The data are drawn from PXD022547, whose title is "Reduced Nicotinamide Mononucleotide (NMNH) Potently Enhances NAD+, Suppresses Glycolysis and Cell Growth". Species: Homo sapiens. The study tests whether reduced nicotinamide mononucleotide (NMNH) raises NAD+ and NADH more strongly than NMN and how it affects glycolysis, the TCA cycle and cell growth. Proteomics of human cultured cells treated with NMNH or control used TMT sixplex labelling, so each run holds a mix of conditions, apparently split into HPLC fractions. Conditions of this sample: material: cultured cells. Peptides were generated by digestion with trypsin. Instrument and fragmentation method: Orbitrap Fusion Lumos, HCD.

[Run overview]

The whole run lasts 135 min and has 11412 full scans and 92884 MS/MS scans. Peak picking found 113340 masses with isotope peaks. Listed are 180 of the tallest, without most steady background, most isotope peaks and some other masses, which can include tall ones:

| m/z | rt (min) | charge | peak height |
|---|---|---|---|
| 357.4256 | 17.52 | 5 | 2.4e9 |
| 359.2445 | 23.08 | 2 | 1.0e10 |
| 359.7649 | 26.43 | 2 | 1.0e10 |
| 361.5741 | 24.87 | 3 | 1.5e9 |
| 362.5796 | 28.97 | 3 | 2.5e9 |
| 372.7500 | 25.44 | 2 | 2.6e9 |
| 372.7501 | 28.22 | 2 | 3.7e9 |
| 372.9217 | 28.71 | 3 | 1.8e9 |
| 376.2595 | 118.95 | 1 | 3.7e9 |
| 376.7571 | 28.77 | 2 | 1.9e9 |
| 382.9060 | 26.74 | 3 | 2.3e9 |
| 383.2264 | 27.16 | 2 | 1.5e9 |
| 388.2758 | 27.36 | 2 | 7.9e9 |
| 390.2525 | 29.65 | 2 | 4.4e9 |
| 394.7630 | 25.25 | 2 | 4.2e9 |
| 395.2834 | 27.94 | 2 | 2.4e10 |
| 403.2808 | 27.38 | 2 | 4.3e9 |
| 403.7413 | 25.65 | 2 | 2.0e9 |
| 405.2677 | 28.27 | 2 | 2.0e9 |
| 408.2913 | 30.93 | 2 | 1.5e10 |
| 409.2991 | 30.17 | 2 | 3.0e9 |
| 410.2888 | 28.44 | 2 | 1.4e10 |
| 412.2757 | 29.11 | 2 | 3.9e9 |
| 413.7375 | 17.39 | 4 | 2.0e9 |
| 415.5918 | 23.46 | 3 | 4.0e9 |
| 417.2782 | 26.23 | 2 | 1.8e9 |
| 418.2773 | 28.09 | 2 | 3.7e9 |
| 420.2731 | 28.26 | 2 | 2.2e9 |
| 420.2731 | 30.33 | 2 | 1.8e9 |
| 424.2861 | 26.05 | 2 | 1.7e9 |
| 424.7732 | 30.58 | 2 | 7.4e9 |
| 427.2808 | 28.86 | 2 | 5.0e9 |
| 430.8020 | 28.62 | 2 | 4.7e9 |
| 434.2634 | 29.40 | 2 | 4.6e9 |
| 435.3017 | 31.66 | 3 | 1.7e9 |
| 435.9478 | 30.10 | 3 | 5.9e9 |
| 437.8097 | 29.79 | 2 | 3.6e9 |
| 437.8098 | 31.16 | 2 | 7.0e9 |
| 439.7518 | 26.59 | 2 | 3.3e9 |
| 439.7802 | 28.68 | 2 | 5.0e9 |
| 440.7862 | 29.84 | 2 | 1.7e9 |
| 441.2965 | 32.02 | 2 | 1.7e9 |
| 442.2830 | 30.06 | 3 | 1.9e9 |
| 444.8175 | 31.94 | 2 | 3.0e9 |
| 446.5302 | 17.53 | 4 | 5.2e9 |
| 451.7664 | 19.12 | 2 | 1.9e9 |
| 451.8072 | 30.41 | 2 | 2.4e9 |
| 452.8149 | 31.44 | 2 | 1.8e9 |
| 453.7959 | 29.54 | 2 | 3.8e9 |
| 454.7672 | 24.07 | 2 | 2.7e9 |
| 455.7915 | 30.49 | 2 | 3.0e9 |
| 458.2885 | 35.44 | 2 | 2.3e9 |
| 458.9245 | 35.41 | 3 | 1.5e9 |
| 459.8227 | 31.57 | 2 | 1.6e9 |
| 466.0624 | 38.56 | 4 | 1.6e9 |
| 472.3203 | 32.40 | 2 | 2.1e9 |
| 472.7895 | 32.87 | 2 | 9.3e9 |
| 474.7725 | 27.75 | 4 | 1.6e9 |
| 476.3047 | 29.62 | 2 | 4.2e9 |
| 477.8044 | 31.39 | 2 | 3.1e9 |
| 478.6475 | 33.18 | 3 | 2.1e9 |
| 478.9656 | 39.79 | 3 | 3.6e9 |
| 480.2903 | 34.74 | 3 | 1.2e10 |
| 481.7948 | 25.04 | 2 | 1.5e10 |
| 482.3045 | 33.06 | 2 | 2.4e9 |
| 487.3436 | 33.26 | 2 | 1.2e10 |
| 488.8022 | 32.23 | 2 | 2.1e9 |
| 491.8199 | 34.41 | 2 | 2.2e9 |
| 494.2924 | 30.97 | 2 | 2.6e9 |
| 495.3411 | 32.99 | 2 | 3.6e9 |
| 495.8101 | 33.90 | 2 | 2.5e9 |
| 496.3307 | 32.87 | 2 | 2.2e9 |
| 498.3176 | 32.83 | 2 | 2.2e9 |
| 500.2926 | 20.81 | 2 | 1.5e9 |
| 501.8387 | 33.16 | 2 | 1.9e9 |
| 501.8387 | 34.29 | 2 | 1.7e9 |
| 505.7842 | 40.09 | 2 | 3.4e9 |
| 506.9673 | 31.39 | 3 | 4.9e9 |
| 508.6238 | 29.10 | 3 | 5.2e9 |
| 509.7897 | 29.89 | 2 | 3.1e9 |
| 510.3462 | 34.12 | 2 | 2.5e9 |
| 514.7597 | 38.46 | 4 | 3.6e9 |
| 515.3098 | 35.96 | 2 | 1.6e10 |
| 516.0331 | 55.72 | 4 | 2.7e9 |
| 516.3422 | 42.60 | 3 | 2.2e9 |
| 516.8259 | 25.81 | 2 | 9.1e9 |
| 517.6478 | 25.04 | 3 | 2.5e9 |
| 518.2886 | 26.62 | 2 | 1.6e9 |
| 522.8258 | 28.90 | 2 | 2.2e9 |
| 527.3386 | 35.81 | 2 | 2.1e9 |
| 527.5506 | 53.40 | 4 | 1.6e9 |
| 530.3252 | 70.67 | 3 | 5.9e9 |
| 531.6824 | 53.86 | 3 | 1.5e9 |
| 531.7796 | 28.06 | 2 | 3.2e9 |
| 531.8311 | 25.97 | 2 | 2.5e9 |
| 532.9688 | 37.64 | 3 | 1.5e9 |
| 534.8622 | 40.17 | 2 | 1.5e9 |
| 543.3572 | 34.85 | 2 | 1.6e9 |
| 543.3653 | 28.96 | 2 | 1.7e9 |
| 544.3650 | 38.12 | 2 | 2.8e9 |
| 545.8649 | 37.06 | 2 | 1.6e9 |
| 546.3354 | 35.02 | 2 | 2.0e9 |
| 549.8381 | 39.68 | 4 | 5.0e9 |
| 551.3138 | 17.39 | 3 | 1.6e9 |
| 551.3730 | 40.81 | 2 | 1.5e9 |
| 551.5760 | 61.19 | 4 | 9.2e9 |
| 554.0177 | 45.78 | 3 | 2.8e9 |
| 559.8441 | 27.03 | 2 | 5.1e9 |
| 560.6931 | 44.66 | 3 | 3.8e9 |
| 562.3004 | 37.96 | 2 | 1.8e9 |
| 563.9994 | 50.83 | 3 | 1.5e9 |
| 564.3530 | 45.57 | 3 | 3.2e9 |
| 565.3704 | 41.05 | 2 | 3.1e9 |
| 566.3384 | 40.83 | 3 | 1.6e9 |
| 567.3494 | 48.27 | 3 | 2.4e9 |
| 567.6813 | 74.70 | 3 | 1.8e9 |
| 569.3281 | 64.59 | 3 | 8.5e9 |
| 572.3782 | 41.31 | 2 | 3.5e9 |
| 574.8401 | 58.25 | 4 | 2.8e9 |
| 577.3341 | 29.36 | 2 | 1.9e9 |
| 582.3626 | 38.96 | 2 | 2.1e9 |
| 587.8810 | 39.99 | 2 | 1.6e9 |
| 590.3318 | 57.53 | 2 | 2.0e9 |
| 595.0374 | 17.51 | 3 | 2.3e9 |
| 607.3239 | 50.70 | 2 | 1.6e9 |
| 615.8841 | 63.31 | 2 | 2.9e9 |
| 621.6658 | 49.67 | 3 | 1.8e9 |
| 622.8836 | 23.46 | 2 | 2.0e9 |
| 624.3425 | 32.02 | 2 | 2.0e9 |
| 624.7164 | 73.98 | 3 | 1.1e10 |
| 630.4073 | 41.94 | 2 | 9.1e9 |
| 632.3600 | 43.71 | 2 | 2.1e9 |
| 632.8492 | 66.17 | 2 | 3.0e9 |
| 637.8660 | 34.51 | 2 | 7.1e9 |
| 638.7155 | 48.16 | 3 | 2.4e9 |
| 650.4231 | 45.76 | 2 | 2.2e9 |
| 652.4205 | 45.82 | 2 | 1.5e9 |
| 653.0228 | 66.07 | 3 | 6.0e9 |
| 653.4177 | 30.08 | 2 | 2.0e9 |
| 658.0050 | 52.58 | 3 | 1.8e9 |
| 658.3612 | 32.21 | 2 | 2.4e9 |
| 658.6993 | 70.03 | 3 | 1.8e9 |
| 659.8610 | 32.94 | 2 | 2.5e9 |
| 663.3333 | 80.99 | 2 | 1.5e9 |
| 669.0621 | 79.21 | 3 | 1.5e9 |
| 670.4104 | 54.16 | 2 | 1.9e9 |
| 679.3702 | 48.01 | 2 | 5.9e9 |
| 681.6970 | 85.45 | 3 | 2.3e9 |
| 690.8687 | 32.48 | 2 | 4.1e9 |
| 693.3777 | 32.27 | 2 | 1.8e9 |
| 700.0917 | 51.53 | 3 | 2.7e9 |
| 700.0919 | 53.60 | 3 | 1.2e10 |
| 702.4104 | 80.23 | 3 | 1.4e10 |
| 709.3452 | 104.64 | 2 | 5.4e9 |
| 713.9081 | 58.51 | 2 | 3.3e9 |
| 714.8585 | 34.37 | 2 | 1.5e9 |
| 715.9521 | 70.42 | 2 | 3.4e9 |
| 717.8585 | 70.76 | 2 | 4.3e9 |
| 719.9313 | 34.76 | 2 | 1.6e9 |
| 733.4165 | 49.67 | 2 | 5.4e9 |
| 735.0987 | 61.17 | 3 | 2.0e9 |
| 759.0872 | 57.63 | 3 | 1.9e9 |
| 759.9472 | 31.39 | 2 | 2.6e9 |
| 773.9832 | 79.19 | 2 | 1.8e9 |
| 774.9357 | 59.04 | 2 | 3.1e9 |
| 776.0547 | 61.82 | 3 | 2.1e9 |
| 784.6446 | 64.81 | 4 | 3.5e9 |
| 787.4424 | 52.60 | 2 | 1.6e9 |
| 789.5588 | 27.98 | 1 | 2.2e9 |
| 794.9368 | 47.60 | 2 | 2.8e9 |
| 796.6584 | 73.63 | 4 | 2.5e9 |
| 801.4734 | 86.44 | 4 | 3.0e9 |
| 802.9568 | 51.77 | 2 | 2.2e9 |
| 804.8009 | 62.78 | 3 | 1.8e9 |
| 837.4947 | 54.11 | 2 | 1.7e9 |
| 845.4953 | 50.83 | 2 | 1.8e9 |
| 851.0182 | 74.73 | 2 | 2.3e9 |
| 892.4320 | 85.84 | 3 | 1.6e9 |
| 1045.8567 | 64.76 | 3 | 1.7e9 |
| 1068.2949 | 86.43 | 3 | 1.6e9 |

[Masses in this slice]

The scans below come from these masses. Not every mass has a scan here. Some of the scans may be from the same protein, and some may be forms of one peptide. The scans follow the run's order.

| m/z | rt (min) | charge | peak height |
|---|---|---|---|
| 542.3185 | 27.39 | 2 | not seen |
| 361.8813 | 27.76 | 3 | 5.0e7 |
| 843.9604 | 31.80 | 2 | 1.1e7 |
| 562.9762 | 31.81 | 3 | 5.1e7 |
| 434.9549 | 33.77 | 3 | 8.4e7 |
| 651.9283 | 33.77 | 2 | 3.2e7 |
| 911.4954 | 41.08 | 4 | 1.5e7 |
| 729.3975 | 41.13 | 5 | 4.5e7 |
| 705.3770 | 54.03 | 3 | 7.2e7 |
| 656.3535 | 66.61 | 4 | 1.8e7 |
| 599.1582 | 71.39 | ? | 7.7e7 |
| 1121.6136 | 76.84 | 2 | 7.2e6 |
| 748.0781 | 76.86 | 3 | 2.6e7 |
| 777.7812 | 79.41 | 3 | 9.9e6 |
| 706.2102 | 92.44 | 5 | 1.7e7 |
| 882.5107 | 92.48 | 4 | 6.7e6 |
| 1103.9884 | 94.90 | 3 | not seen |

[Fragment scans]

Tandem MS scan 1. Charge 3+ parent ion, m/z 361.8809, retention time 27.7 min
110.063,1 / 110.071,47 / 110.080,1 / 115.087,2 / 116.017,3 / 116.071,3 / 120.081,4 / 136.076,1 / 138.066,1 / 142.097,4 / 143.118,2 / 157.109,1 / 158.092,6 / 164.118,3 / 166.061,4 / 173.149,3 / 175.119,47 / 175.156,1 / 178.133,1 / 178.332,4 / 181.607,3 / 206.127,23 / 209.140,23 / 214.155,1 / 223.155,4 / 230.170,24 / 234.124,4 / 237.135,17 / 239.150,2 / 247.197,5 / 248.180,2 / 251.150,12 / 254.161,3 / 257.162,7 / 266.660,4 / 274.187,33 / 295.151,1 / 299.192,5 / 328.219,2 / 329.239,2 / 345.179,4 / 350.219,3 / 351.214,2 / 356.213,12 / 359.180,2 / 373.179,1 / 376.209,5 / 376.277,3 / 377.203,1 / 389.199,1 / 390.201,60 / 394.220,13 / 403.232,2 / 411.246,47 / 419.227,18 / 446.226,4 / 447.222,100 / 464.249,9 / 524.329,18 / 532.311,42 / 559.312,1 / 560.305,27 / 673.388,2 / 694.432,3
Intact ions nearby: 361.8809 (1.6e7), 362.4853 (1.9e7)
Annotated peaks: 175.119 -> y1+ +R, 274.187 -> y2+ +V, 411.246 -> y3+ +H, 206.127 -> y3++, 524.329 -> y4+ +I, 694.432 -> y6+ +GI, 390.201 -> b1+ +(tmt)-C(cam), 447.222 -> b2+ +G, 560.305 -> b3+ +I, 673.388 -> b4+ +I, 157.109 -> y1-H2O+, 158.092 -> y1-NH3+, 257.162 -> y2-NH3+, 394.220 -> y3-NH3+, 419.227 -> a2+, 532.311 -> a3+, 209.140 -> internal HV-CO, 223.155 -> internal IH-CO, 237.135 -> internal HV, 251.150 -> internal IH, 350.219 -> internal IHV, 110.071 -> immonium H, 230.170 -> tag ion
First choice: (tmt)-C(cam)GIIHVR (prob. 99%)
Source protein: Serrate RNA effector molecule homolog (SRRT, Q9BXP5)

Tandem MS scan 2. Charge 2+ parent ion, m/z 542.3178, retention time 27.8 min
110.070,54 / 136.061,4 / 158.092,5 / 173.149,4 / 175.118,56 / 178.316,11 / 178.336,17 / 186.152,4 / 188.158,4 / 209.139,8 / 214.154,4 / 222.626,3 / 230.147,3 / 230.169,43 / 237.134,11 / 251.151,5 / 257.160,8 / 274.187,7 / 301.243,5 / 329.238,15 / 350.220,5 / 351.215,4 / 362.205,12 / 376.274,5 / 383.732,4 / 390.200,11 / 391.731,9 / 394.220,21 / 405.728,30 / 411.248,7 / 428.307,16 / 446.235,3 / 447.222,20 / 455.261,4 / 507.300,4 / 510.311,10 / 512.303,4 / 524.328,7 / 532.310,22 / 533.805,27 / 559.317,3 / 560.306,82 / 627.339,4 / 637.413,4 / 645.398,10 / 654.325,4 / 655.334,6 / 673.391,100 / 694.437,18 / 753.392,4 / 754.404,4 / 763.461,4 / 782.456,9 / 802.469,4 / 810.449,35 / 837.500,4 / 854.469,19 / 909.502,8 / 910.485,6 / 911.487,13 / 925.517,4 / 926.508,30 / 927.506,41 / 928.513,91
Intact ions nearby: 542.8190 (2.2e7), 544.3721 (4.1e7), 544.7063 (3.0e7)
Same neutral mass as scan 1, in a different charge state and at about the same time. The peaks in common include scan 1's b2+, b3+, b4+, y1+, y2+, y3+, y4+ and y6+.
Annotated peaks: 175.118 -> y1+ +R, 274.187 -> y2+ +V, 411.248 -> y3+ +H, 524.328 -> y4+ +I, 637.413 -> y5+ +I, 694.437 -> y6+ +G, 390.200 -> b1+ +(tmt)-C(cam), 447.222 -> b2+ +G, 560.306 -> b3+ +I, 673.391 -> b4+ +I, 810.449 -> b5+ +H, 405.728 -> b5++, 455.261 -> b6++ +V, 158.092 -> y1-NH3+, 257.160 -> y2-NH3+, 394.220 -> y3-NH3+, 507.300 -> y4-NH3+, 362.205 -> a1+, 532.310 -> a3+, 645.398 -> a4+, 782.456 -> a5+, 533.805 -> parent-NH3++, 209.139 -> internal HV-CO, 237.134 -> internal HV, 251.151 -> internal IH, 350.220 -> internal IHV, 110.070 -> immonium H, 230.169 -> tag ion
First choice: (tmt)-C(cam)GIIHVR (prob. 99%)
Source protein: Serrate RNA effector molecule homolog (SRRT, Q9BXP5)

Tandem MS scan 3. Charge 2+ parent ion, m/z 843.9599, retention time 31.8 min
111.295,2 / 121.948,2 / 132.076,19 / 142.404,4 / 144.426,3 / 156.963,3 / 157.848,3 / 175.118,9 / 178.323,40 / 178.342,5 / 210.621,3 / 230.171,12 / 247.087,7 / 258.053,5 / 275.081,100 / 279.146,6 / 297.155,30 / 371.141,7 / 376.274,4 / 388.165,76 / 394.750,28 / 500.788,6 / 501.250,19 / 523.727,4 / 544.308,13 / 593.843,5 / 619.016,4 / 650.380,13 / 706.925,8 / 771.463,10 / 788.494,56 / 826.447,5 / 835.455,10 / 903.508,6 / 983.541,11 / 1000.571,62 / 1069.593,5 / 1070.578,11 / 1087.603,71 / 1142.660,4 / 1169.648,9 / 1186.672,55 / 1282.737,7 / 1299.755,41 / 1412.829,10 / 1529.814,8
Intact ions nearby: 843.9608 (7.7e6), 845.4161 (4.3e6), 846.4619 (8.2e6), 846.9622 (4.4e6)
Annotated peaks: 175.118 -> y1+ +R, 788.494 -> y6+, 903.508 -> y7+ +D, 1000.571 -> y8+ +P, 500.788 -> y8++, 1087.603 -> y9+ +S, 544.308 -> y9++, 1186.672 -> y10+ +V, 593.843 -> y10++, 1299.755 -> y11+ +I, 650.380 -> y11++, 1412.829 -> y12+ +I, 706.925 -> y12++, 275.081 -> b2+ +NC(cam), 388.165 -> b3+ +I, 501.250 -> b4+ +I, 771.463 -> y6-NH3+, 983.541 -> y8-NH3+, 1069.593 -> y9-H2O+, 1070.578 -> y9-NH3+, 1169.648 -> y10-NH3+, 1282.737 -> y11-NH3+, 258.053 -> b2-NH3+, 371.141 -> b3-NH3+, 247.087 -> a2+, 835.455 -> parent-NH3++, 230.171 -> tag ion
First choice: NC(cam)IIVSPDAGGAK(tmt)R (prob. 99%)
Source protein: Ribose-phosphate pyrophosphokinase 2 (PRPS2, P11908) (or a close relative)

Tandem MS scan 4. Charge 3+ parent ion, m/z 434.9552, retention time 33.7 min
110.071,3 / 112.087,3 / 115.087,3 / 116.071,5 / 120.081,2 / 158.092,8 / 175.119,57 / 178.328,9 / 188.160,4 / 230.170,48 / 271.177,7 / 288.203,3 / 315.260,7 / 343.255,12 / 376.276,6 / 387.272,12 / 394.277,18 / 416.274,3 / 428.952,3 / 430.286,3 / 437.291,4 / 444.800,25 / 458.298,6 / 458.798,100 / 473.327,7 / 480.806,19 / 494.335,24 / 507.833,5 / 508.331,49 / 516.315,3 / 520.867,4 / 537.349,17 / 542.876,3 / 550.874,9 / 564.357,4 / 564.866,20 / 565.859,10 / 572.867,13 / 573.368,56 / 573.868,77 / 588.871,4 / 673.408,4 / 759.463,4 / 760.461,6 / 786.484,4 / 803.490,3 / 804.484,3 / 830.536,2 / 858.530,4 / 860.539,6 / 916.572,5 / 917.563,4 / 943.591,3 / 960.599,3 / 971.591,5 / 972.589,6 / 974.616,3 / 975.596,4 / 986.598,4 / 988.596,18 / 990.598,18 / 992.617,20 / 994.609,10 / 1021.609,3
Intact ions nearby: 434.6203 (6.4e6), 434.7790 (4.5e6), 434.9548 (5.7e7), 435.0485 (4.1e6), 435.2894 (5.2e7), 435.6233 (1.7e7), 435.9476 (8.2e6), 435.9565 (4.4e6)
Annotated peaks: 175.119 -> y1+ +R, 288.203 -> y2+ +I, 387.272 -> y3+ +V, 516.315 -> y4+ +E, 437.291 -> y5++ +K(tmt), 960.599 -> y6+ +S, 480.806 -> y6++, 343.255 -> b1+ +(tmt)-I, 430.286 -> b2+ +S, 394.277 -> b3++ +K(tmt), 458.798 -> b4++ +E, 508.331 -> b5++ +V, 158.092 -> y1-NH3+, 271.177 -> y2-NH3+, 315.260 -> a1+, 428.952 -> parent-H2O+++, 673.408 -> internal SK(tmt)EV, 112.087 -> immonium R-NH3, 230.170 -> tag ion
First choice: (tmt)-ISK(tmt)EVIR (prob. 99%)
Source protein: Enoyl-CoA delta isomerase 2 (ECI2, O75521)

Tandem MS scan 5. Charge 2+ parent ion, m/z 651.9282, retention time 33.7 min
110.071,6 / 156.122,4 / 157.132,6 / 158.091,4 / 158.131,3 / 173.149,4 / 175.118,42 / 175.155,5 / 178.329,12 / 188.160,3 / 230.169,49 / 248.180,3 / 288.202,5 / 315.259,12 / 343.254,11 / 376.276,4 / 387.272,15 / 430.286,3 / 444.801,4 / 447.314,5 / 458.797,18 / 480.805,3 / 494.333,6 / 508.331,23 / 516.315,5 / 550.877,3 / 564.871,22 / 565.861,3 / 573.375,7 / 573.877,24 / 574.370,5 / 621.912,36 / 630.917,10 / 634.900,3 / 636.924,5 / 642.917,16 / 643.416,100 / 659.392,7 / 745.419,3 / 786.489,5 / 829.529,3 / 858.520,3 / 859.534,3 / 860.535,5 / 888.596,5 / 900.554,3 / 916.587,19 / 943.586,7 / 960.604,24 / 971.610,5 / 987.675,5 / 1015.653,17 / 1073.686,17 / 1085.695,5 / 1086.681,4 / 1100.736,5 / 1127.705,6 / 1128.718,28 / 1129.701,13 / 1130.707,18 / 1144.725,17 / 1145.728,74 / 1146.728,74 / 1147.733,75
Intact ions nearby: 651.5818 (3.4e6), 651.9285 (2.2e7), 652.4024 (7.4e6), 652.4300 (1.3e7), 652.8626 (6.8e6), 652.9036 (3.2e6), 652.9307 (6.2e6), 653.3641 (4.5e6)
Same neutral mass as scan 4, in a different charge state and at about the same time. The peaks in common include that scan's b4++, b5++, y1+, y2+, y3+, y4+, y6+ and y6++.
Annotated peaks: 175.118 -> y1+ +R, 288.202 -> y2+ +I, 387.272 -> y3+ +V, 516.315 -> y4+ +E, 960.604 -> y6+ +SK(tmt), 480.805 -> y6++, 343.254 -> b1+ +(tmt)-I, 430.286 -> b2+ +S, 916.587 -> b4+ +K(tmt)E, 458.797 -> b4++, 1015.653 -> b5+ +V, 508.331 -> b5++, 564.871 -> b6++ +I, 158.091 -> y1-NH3+, 943.586 -> y6-NH3+, 315.259 -> a1+, 888.596 -> a4+, 643.416 -> parent-NH3++, 230.169 -> tag ion
First choice: (tmt)-ISK(tmt)EVIR (prob. 99%)
Source protein: Enoyl-CoA delta isomerase 2 (ECI2, O75521)

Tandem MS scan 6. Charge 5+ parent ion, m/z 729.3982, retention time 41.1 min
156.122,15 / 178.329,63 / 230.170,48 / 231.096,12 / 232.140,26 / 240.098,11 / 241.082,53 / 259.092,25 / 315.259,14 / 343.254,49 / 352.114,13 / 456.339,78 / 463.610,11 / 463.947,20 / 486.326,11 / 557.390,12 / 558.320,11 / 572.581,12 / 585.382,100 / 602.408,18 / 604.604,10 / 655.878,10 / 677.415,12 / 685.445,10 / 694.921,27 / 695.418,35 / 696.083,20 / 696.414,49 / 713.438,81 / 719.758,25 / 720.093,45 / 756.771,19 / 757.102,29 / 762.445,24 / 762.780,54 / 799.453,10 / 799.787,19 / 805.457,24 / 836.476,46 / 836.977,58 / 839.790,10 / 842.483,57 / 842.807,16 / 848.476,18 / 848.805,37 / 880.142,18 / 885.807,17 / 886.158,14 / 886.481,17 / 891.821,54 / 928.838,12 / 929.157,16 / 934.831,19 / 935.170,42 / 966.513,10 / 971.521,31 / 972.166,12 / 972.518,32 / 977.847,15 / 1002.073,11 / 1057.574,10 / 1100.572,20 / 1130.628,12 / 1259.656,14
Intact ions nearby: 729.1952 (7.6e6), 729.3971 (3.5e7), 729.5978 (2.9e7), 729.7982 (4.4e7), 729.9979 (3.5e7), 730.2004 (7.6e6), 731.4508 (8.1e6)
Annotated peaks: 232.140 -> y2+ +GR, 694.921 -> y8++, 463.610 -> y8+++, 836.476 -> y11++ +PGE, 696.083 -> y13+++ +GK(tmt), 719.758 -> y14+++ +A, 762.445 -> y15+++ +Q, 805.457 -> y16+++ +E, 848.476 -> y17+++ +E, 343.254 -> b1+ +(tmt)-I, 456.339 -> b2+ +L, 585.382 -> b3+ +E, 713.438 -> b4+ +Q, 842.483 -> b5+ +E, 971.521 -> b6+ +E, 1100.572 -> b7+ +E, 695.418 -> b4-H2O+, 696.414 -> b4-NH3+, 315.259 -> a1+, 557.390 -> a3+, 685.445 -> a4+, 231.096 -> internal EE-CO, 241.082 -> internal EE-H2O, 259.092 -> internal EE, 486.326 -> internal AGK(tmt), 230.170 -> tag ion, 720.093 -> y14+++ isotope, 762.780 -> y15+++ isotope, 836.977 -> y11++ isotope, 848.805 -> y17+++ isotope, 972.518 -> b6+ isotope
First choice: (tmt)-ILEQEEEEEQAGK(tmt)PGEPSK(tmt)K(tmt)EEGR (prob. 99%)
Source protein: Serrate RNA effector molecule homolog (SRRT, Q9BXP5)

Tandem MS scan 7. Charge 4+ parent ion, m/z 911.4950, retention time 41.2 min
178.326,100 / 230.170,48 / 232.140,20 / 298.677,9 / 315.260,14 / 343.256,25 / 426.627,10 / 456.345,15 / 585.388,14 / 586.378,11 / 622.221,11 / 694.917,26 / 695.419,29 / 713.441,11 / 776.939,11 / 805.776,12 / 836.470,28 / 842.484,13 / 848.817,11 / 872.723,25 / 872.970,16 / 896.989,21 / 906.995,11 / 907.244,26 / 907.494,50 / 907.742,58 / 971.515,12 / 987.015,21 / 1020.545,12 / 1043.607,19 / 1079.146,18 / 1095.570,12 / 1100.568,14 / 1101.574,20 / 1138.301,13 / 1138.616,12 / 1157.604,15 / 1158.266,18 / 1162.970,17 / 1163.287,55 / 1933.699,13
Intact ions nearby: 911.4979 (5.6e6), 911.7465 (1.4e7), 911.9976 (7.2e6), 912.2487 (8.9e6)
The same neutral mass as scan 6, at another charge and at about the same time. Recurring here: scan 6's b3+, b4+, b5+, b6+, b7+, y2+, y8++ and y11++.
Annotated peaks: 232.140 -> y2+ +GR, 694.917 -> y8++, 836.470 -> y11++ +PGE, 1043.607 -> y13++ +GK(tmt), 1079.146 -> y14++ +A, 343.256 -> b1+ +(tmt)-I, 456.345 -> b2+ +L, 585.388 -> b3+ +E, 713.441 -> b4+ +Q, 842.484 -> b5+ +E, 971.515 -> b6+ +E, 1100.568 -> b7+ +E, 695.419 -> b4-H2O+, 315.260 -> a1+, 906.995 -> parent-H2O++++, 907.244 -> parent-NH3++++, 230.170 -> tag ion, 907.494 -> parent-NH3++++ isotope, 907.742 -> parent-NH3++++ 2nd isotope
First choice: (tmt)-ILEQEEEEEQAGK(tmt)PGEPSK(tmt)K(tmt)EEGR (prob. 99%)
Source protein: Serrate RNA effector molecule homolog (SRRT, Q9BXP5)

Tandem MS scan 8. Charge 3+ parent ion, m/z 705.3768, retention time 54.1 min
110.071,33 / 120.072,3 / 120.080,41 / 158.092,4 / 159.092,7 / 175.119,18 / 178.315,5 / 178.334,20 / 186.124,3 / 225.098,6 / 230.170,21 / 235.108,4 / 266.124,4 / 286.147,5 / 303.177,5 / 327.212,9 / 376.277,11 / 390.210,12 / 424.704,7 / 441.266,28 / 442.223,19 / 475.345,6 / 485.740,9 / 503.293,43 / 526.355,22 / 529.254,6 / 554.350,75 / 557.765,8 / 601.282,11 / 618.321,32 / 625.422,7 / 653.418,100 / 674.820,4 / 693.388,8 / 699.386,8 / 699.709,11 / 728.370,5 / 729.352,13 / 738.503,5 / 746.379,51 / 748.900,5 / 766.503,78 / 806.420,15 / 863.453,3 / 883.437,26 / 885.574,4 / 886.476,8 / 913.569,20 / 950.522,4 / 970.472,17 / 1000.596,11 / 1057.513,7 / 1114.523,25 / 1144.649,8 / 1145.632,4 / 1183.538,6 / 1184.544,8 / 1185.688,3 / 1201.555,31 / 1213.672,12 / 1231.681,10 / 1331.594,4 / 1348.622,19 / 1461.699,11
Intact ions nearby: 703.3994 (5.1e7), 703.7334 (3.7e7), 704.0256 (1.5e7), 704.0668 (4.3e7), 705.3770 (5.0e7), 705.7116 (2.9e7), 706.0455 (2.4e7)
Annotated peaks: 175.119 -> y1+ +R, 303.177 -> y2+ +Q, 390.210 -> y3+ +S, 503.293 -> y4+ +L, 618.321 -> y5+ +D, 746.379 -> y6+ +Q, 883.437 -> y7+ +H, 442.223 -> y7++, 970.472 -> y8+ +S, 485.740 -> y8++, 529.254 -> y9++ +S, 1114.523 -> y10+ +G, 557.765 -> y10++, 1201.555 -> y11+ +S, 601.282 -> y11++, 1348.622 -> y12+ +F, 674.820 -> y12++, 1461.699 -> y13+ +L, 441.266 -> b2+ +(tmt)-PN, 554.350 -> b3+ +I, 653.418 -> b4+ +V, 766.503 -> b5+ +L, 913.569 -> b6+ +F, 1000.596 -> b7+ +S, 1144.649 -> b9+ +GS, 1231.681 -> b10+ +S, 748.900 -> b12++ +HQ, 806.420 -> b13++ +D, 158.092 -> y1-NH3+, 728.370 -> y6-H2O+, 729.352 -> y6-NH3+, 1183.538 -> y11-H2O+, 1331.594 -> y12-NH3+, 1213.672 -> b10-H2O+, 526.355 -> a3+, 625.422 -> a4+, 738.503 -> a5+, 885.574 -> a6+, 699.709 -> parent-NH3+++, 225.098 -> internal SH, 235.108 -> internal FS, 266.124 -> internal HQ, 110.071 -> immonium H, 120.080 -> immonium F, 230.170 -> tag ion, 1184.544 -> y11-H2O+ isotope
First choice: (tmt)-PNIVLFSGSSHQDLSQR (prob. 99%)
Source protein: Ribose-phosphate pyrophosphokinase 2 (PRPS2, P11908)

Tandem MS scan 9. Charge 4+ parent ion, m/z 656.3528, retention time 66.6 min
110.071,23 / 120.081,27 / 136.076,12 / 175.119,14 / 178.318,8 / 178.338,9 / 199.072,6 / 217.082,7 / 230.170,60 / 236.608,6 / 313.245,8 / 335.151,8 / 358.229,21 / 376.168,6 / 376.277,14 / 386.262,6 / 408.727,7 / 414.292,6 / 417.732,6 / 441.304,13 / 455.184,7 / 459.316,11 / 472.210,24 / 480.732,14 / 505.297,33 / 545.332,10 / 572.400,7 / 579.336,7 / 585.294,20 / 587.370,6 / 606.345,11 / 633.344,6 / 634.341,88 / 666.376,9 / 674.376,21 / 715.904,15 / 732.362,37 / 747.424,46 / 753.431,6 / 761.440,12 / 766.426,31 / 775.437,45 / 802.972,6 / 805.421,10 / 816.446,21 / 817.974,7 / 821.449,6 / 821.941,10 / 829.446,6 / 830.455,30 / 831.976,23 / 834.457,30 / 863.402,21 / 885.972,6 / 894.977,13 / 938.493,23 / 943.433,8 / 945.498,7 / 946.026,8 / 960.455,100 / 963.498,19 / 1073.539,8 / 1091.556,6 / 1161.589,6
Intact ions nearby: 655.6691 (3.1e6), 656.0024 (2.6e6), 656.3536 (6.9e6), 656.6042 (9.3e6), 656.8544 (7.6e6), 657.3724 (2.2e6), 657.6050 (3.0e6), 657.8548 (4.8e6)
Annotated peaks: 175.119 -> y1+ +R, 335.151 -> y2+ +C(cam), 472.210 -> y3+ +H, 236.608 -> y3++, 585.294 -> y4+ +L, 732.362 -> y5+ +F, 863.402 -> y6+ +M, 960.455 -> y7+ +P, 480.732 -> y7++, 1073.539 -> y8+ +L, 715.904 -> y9++ +K(tmt), 766.426 -> y10++ +T, 830.455 -> y11++ +Q, 894.977 -> y12++ +E, 938.493 -> y13++ +S, 358.229 -> b1+ +(tmt)-Q, 505.297 -> b2+ +F, 634.341 -> b3+ +E, 747.424 -> b4+ +L, 834.457 -> b5+ +S, 963.498 -> b6+ +E, 1091.556 -> b7+ +Q, 775.437 -> b9++ +TK(tmt), 831.976 -> b10++ +L, 946.026 -> b12++ +PM, 455.184 -> y3-NH3+, 943.433 -> y7-NH3+, 821.449 -> y11-H2O++, 821.941 -> y11-NH3++, 885.972 -> y12-H2O++, 816.446 -> b5-H2O+, 945.498 -> b6-H2O+, 606.345 -> a3+, 199.072 -> internal SE-H2O, 217.082 -> internal SE, 376.168 -> internal PMF, 441.304 -> internal TK(tmt)-H2O, 459.316 -> internal TK(tmt), 572.400 -> internal TK(tmt)L, 587.370 -> internal QTK(tmt), 110.071 -> immonium H, 120.081 -> immonium F, 230.170 -> tag ion
First choice: (tmt)-QFELSEQTK(tmt)LPMFLHC(cam)R (prob. 99%)
Source protein: Deoxyribonuclease TATDN1 (TATDN1, Q6P1N9)

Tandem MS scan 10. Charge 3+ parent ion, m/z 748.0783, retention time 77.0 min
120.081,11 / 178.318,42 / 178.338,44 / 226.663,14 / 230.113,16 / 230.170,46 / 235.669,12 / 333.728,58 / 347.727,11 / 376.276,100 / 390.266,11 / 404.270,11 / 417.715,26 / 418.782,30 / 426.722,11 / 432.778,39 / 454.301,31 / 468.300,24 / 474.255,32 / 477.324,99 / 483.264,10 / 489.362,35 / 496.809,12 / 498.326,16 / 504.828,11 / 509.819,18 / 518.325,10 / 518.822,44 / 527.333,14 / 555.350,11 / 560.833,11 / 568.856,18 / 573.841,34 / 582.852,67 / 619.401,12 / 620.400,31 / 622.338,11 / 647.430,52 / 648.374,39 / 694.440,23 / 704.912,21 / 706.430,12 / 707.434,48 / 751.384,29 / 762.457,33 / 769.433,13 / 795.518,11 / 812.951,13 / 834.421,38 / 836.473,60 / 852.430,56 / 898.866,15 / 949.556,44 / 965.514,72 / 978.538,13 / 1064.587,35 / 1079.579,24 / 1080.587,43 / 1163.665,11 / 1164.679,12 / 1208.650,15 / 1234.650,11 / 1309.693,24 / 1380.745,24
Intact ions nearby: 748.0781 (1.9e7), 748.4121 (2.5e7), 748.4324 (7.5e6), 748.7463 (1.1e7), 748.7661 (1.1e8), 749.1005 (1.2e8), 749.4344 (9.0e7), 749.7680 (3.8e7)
Annotated peaks: 376.276 -> y1+ +K(tmt), 477.324 -> y2+ +T, 647.430 -> y4+ +GI, 762.457 -> y5+ +D, 978.538 -> y7+ +SE, 1079.579 -> y8+ +T, 622.338 -> b4+, 751.384 -> b5+ +E, 852.430 -> b6+ +T, 965.514 -> b7+ +L, 1064.587 -> b8+ +V, 834.421 -> b6-H2O+, 120.081 -> immonium F, 230.170 -> tag ion
First choice: (tmt)-STGFETLVVTSEDGITK(tmt) (prob. 99%)
Source protein: Enoyl-CoA delta isomerase 2 (ECI2, O75521)

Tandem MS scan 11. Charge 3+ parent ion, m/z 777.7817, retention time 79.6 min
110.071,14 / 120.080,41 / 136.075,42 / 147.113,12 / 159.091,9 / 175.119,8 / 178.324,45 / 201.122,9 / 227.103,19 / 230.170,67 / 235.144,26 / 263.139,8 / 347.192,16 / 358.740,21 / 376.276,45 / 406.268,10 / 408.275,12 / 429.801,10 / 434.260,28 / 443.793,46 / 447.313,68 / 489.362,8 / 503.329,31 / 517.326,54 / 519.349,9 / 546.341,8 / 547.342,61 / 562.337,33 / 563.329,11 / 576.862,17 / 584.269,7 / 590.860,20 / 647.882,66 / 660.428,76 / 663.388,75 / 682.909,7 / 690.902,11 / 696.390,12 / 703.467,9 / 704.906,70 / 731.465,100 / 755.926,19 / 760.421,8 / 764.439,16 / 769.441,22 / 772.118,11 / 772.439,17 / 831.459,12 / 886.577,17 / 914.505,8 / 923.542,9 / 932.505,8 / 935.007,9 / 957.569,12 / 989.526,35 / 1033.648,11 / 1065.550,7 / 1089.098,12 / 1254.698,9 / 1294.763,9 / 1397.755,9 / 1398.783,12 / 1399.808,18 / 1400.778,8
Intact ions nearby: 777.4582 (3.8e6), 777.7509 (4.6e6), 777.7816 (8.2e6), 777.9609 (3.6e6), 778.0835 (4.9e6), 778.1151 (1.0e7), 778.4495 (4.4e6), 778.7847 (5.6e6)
Annotated peaks: 376.276 -> y1+ +K(tmt), 447.313 -> y2+ +A, 562.337 -> y3+ +D, 663.388 -> y4+ +T, 923.542 -> y6+ +FL, 358.740 -> b2++ +(tmt)-K(tmt)E, 408.275 -> b3++ +V, 886.577 -> b4+ +A, 443.793 -> b4++, 1033.648 -> b5+ +F, 517.326 -> b5++, 590.860 -> b6++ +F, 1294.763 -> b7+ +N, 647.882 -> b7++, 704.906 -> b8++ +N, 696.390 -> b8-NH3++, 769.441 -> b9-H2O++, 120.080 -> immonium F, 230.170 -> tag ion
First choice: (tmt)-K(tmt)EVAFFNNFLTDAK(tmt) (prob. 99%)
Source protein: Serrate RNA effector molecule homolog (SRRT, Q9BXP5)

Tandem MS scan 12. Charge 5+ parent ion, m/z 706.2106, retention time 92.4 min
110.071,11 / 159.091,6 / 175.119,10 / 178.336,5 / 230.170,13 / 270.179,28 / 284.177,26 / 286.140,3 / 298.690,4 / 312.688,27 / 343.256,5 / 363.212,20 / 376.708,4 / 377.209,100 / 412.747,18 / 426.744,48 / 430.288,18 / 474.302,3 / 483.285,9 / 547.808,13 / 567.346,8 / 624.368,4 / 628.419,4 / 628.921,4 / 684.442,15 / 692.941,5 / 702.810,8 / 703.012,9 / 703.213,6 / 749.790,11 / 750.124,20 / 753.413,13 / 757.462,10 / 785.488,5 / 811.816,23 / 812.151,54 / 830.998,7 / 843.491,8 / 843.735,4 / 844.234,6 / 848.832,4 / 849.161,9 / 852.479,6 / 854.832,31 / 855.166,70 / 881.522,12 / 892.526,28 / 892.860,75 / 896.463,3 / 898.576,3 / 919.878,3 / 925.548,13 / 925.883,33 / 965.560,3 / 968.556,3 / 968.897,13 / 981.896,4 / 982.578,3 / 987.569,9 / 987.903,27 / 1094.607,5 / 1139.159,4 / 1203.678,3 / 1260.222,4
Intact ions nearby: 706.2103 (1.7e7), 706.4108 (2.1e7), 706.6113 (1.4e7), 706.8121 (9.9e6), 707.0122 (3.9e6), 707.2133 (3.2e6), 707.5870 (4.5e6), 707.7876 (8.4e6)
Annotated peaks: 175.119 -> y1+ +R, 474.302 -> y4+ +LSV, 684.442 -> y6+ +PL, 785.488 -> y7+ +T, 898.576 -> y8+ +L, 628.419 -> y9++ +K(tmt), 692.941 -> y10++ +E, 757.462 -> y11++ +E, 830.998 -> y12++ +F, 881.522 -> y13++ +T, 749.790 -> y15+++ +QK(tmt), 811.816 -> y16+++ +W, 854.832 -> y17+++ +E, 892.526 -> y18+++ +L, 925.548 -> y19+++ +V, 968.556 -> y20+++ +E, 987.569 -> y21+++ +G, 343.256 -> b1+ +(tmt)-I, 430.288 -> b2+ +S, 567.346 -> b3+ +H, 284.177 -> b3++, 624.368 -> b4+ +G, 312.688 -> b4++, 753.413 -> b5+ +E, 377.209 -> b5++, 852.479 -> b6+ +V, 426.744 -> b6++, 965.560 -> b7+ +L, 483.285 -> b7++, 1094.607 -> b8+ +E, 547.808 -> b8++, 702.810 -> parent-NH3^5, 286.140 -> internal GEV, 110.071 -> immonium H, 159.091 -> immonium W, 230.170 -> tag ion, 628.921 -> y9++ isotope, 703.012 -> parent-NH3^5 isotope, 703.213 -> parent-NH3^5 2nd isotope, 750.124 -> y15+++ isotope, 812.151 -> y16+++ isotope, 855.166 -> y17+++ isotope, 892.860 -> y18+++ isotope, 925.883 -> y19+++ isotope, 987.903 -> y21+++ isotope
First choice: (tmt)-ISHGEVLEWQK(tmt)TFEEK(tmt)LTPLLSVR (prob. 99%)
Source protein: Serrate RNA effector molecule homolog (SRRT, Q9BXP5)

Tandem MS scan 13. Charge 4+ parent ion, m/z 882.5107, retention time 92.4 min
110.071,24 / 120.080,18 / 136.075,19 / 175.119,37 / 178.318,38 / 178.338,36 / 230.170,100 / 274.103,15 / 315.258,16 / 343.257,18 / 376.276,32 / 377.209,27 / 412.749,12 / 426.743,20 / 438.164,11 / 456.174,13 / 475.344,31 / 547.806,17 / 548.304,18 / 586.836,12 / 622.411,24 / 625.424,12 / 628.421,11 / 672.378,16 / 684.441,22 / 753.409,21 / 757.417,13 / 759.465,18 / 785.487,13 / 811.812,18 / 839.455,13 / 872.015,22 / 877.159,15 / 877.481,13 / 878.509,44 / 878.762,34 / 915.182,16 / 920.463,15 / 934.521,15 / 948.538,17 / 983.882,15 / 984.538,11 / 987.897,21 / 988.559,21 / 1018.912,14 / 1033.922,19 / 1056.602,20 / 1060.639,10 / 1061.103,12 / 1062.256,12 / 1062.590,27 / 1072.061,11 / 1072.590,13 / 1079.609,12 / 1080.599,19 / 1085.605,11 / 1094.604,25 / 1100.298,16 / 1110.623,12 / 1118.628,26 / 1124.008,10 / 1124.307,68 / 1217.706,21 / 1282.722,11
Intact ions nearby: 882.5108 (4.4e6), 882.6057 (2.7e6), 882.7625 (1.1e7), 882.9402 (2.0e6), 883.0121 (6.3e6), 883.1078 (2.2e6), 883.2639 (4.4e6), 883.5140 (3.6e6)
The same neutral mass as scan 12, in a different charge state and at about the same time. Shared peaks include that scan's b6++, b8+, b8++, y1+, y6+, y7+, y9++ and y16+++.
Annotated peaks: 175.119 -> y1+ +R, 684.441 -> y6+, 785.487 -> y7+ +T, 628.421 -> y9++ +K(tmt)L, 811.812 -> y16+++, 1062.256 -> y23+++, 343.257 -> b1+ +(tmt)-I, 753.409 -> b5+, 377.209 -> b5++, 426.743 -> b6++ +V, 1094.604 -> b8+ +LE, 547.806 -> b8++, 877.159 -> b16+++, 948.538 -> b18+++ +LT, 315.258 -> a1+, 110.071 -> immonium H, 120.080 -> immonium F, 230.170 -> tag ion, 548.304 -> b8++ isotope, 1062.590 -> y23+++ isotope
First choice: (tmt)-ISHGEVLEWQK(tmt)TFEEK(tmt)LTPLLSVR (prob. 90%)
Source protein: Serrate RNA effector molecule homolog (SRRT, Q9BXP5)

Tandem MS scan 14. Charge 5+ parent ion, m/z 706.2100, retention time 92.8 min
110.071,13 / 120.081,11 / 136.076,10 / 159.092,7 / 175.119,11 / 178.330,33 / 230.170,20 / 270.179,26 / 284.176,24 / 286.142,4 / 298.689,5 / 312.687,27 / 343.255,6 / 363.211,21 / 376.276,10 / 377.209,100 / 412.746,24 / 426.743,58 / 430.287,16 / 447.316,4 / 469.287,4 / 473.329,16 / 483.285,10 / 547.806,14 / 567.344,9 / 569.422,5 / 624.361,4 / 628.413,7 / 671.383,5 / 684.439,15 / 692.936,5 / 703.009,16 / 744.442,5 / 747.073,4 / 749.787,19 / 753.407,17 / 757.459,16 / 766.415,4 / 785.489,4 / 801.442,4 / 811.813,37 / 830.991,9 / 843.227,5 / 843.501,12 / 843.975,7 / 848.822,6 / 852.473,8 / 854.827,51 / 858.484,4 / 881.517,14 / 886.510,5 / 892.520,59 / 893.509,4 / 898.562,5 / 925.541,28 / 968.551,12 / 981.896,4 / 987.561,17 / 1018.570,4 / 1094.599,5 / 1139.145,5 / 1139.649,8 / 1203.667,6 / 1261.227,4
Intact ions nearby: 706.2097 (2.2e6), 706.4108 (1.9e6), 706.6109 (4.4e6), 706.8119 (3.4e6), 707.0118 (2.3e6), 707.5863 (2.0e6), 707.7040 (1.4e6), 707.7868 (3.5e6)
The same neutral mass as scan 13, at another charge and at about the same time. The peaks in common include scan 13's b6++, b8+, b8++, y1+, y6+, y7+, y9++ and y16+++.
Annotated peaks: 175.119 -> y1+ +R, 684.439 -> y6+, 785.489 -> y7+ +T, 898.562 -> y8+ +L, 628.413 -> y9++ +K(tmt), 692.936 -> y10++ +E, 757.459 -> y11++ +E, 830.991 -> y12++ +F, 881.517 -> y13++ +T, 749.787 -> y15+++ +QK(tmt), 811.813 -> y16+++ +W, 854.827 -> y17+++ +E, 892.520 -> y18+++ +L, 925.541 -> y19+++ +V, 968.551 -> y20+++ +E, 987.561 -> y21+++ +G, 343.255 -> b1+ +(tmt)-I, 430.287 -> b2+ +S, 567.344 -> b3+ +H, 284.176 -> b3++, 624.361 -> b4+ +G, 312.687 -> b4++, 753.407 -> b5+ +E, 377.209 -> b5++, 852.473 -> b6+ +V, 426.743 -> b6++, 483.285 -> b7++ +L, 1094.599 -> b8+ +E, 547.806 -> b8++, 1018.570 -> b20+++, 801.442 -> internal EWQK(tmt), 110.071 -> immonium H, 120.081 -> immonium F, 159.092 -> immonium W, 230.170 -> tag ion
First choice: (tmt)-ISHGEVLEWQK(tmt)TFEEK(tmt)LTPLLSVR (prob. 99%)
Source protein: Serrate RNA effector molecule homolog (SRRT, Q9BXP5)

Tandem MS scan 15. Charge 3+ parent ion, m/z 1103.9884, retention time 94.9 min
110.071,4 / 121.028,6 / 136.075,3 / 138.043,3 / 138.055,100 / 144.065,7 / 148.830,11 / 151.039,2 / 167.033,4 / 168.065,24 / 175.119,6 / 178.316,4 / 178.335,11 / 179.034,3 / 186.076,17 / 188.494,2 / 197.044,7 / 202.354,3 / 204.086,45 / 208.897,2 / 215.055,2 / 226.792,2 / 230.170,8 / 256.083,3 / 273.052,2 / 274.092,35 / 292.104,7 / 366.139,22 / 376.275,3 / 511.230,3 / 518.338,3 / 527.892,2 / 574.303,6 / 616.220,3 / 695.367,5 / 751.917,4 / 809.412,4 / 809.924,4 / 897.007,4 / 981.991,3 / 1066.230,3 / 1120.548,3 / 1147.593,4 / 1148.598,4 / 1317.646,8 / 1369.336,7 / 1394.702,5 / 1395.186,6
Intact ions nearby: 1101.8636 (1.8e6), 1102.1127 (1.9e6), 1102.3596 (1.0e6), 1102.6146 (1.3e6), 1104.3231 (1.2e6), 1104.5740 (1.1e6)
Annotated peaks: nothing assigned
First choice: unknown

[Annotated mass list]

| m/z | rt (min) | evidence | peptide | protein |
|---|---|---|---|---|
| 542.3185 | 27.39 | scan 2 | (tmt)-C(cam)GIIHVR | SRRT |
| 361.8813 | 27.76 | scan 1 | (tmt)-C(cam)GIIHVR | SRRT |
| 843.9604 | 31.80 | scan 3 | NC(cam)IIVSPDAGGAK(tmt)R | PRPS2 (or a close relative) |
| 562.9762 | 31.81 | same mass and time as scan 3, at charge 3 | NC(cam)IIVSPDAGGAK(tmt)R | PRPS2 (or a close relative) |
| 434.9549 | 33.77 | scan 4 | (tmt)-ISK(tmt)EVIR | ECI2 |
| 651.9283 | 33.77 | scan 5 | (tmt)-ISK(tmt)EVIR | ECI2 |
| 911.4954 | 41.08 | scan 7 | (tmt)-ILEQEEEEEQAGK(tmt)PGEPSK(tmt)K(tmt)EEGR | SRRT |
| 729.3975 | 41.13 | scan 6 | (tmt)-ILEQEEEEEQAGK(tmt)PGEPSK(tmt)K(tmt)EEGR | SRRT |
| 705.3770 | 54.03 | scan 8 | (tmt)-PNIVLFSGSSHQDLSQR | PRPS2 |
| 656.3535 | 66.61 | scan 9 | (tmt)-QFELSEQTK(tmt)LPMFLHC(cam)R | TATDN1 |
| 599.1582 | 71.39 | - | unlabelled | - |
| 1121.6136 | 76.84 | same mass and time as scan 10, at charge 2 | (tmt)-STGFETLVVTSEDGITK(tmt) | ECI2 |
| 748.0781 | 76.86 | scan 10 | (tmt)-STGFETLVVTSEDGITK(tmt) | ECI2 |
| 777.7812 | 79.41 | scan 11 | (tmt)-K(tmt)EVAFFNNFLTDAK(tmt) | SRRT |
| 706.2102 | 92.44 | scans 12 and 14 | (tmt)-ISHGEVLEWQK(tmt)TFEEK(tmt)LTPLLSVR | SRRT |
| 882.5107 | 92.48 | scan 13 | (tmt)-ISHGEVLEWQK(tmt)TFEEK(tmt)LTPLLSVR | SRRT |
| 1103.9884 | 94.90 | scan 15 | unlabelled | - |

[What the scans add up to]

- Scans 1, 2, 6, 7, 11, 12, 13 and 14: 4 peptides of Serrate RNA effector molecule homolog (SRRT, Q9BXP5). These scans cover residues 267-290, 640-646, 654-677 and 745-758 of its 876 residues.
- Scans 3 and 8: 2 peptides of Ribose-phosphate pyrophosphokinase 2 (PRPS2, P11908). These scans cover residues 2-18 and 164-177 of its 318 residues. 1 of the peptides could also come from a close relative.
- Scans 4, 5 and 10: 2 peptides of Enoyl-CoA delta isomerase 2 (ECI2, O75521). These scans cover residues 136-152 and 347-353 of its 394 residues.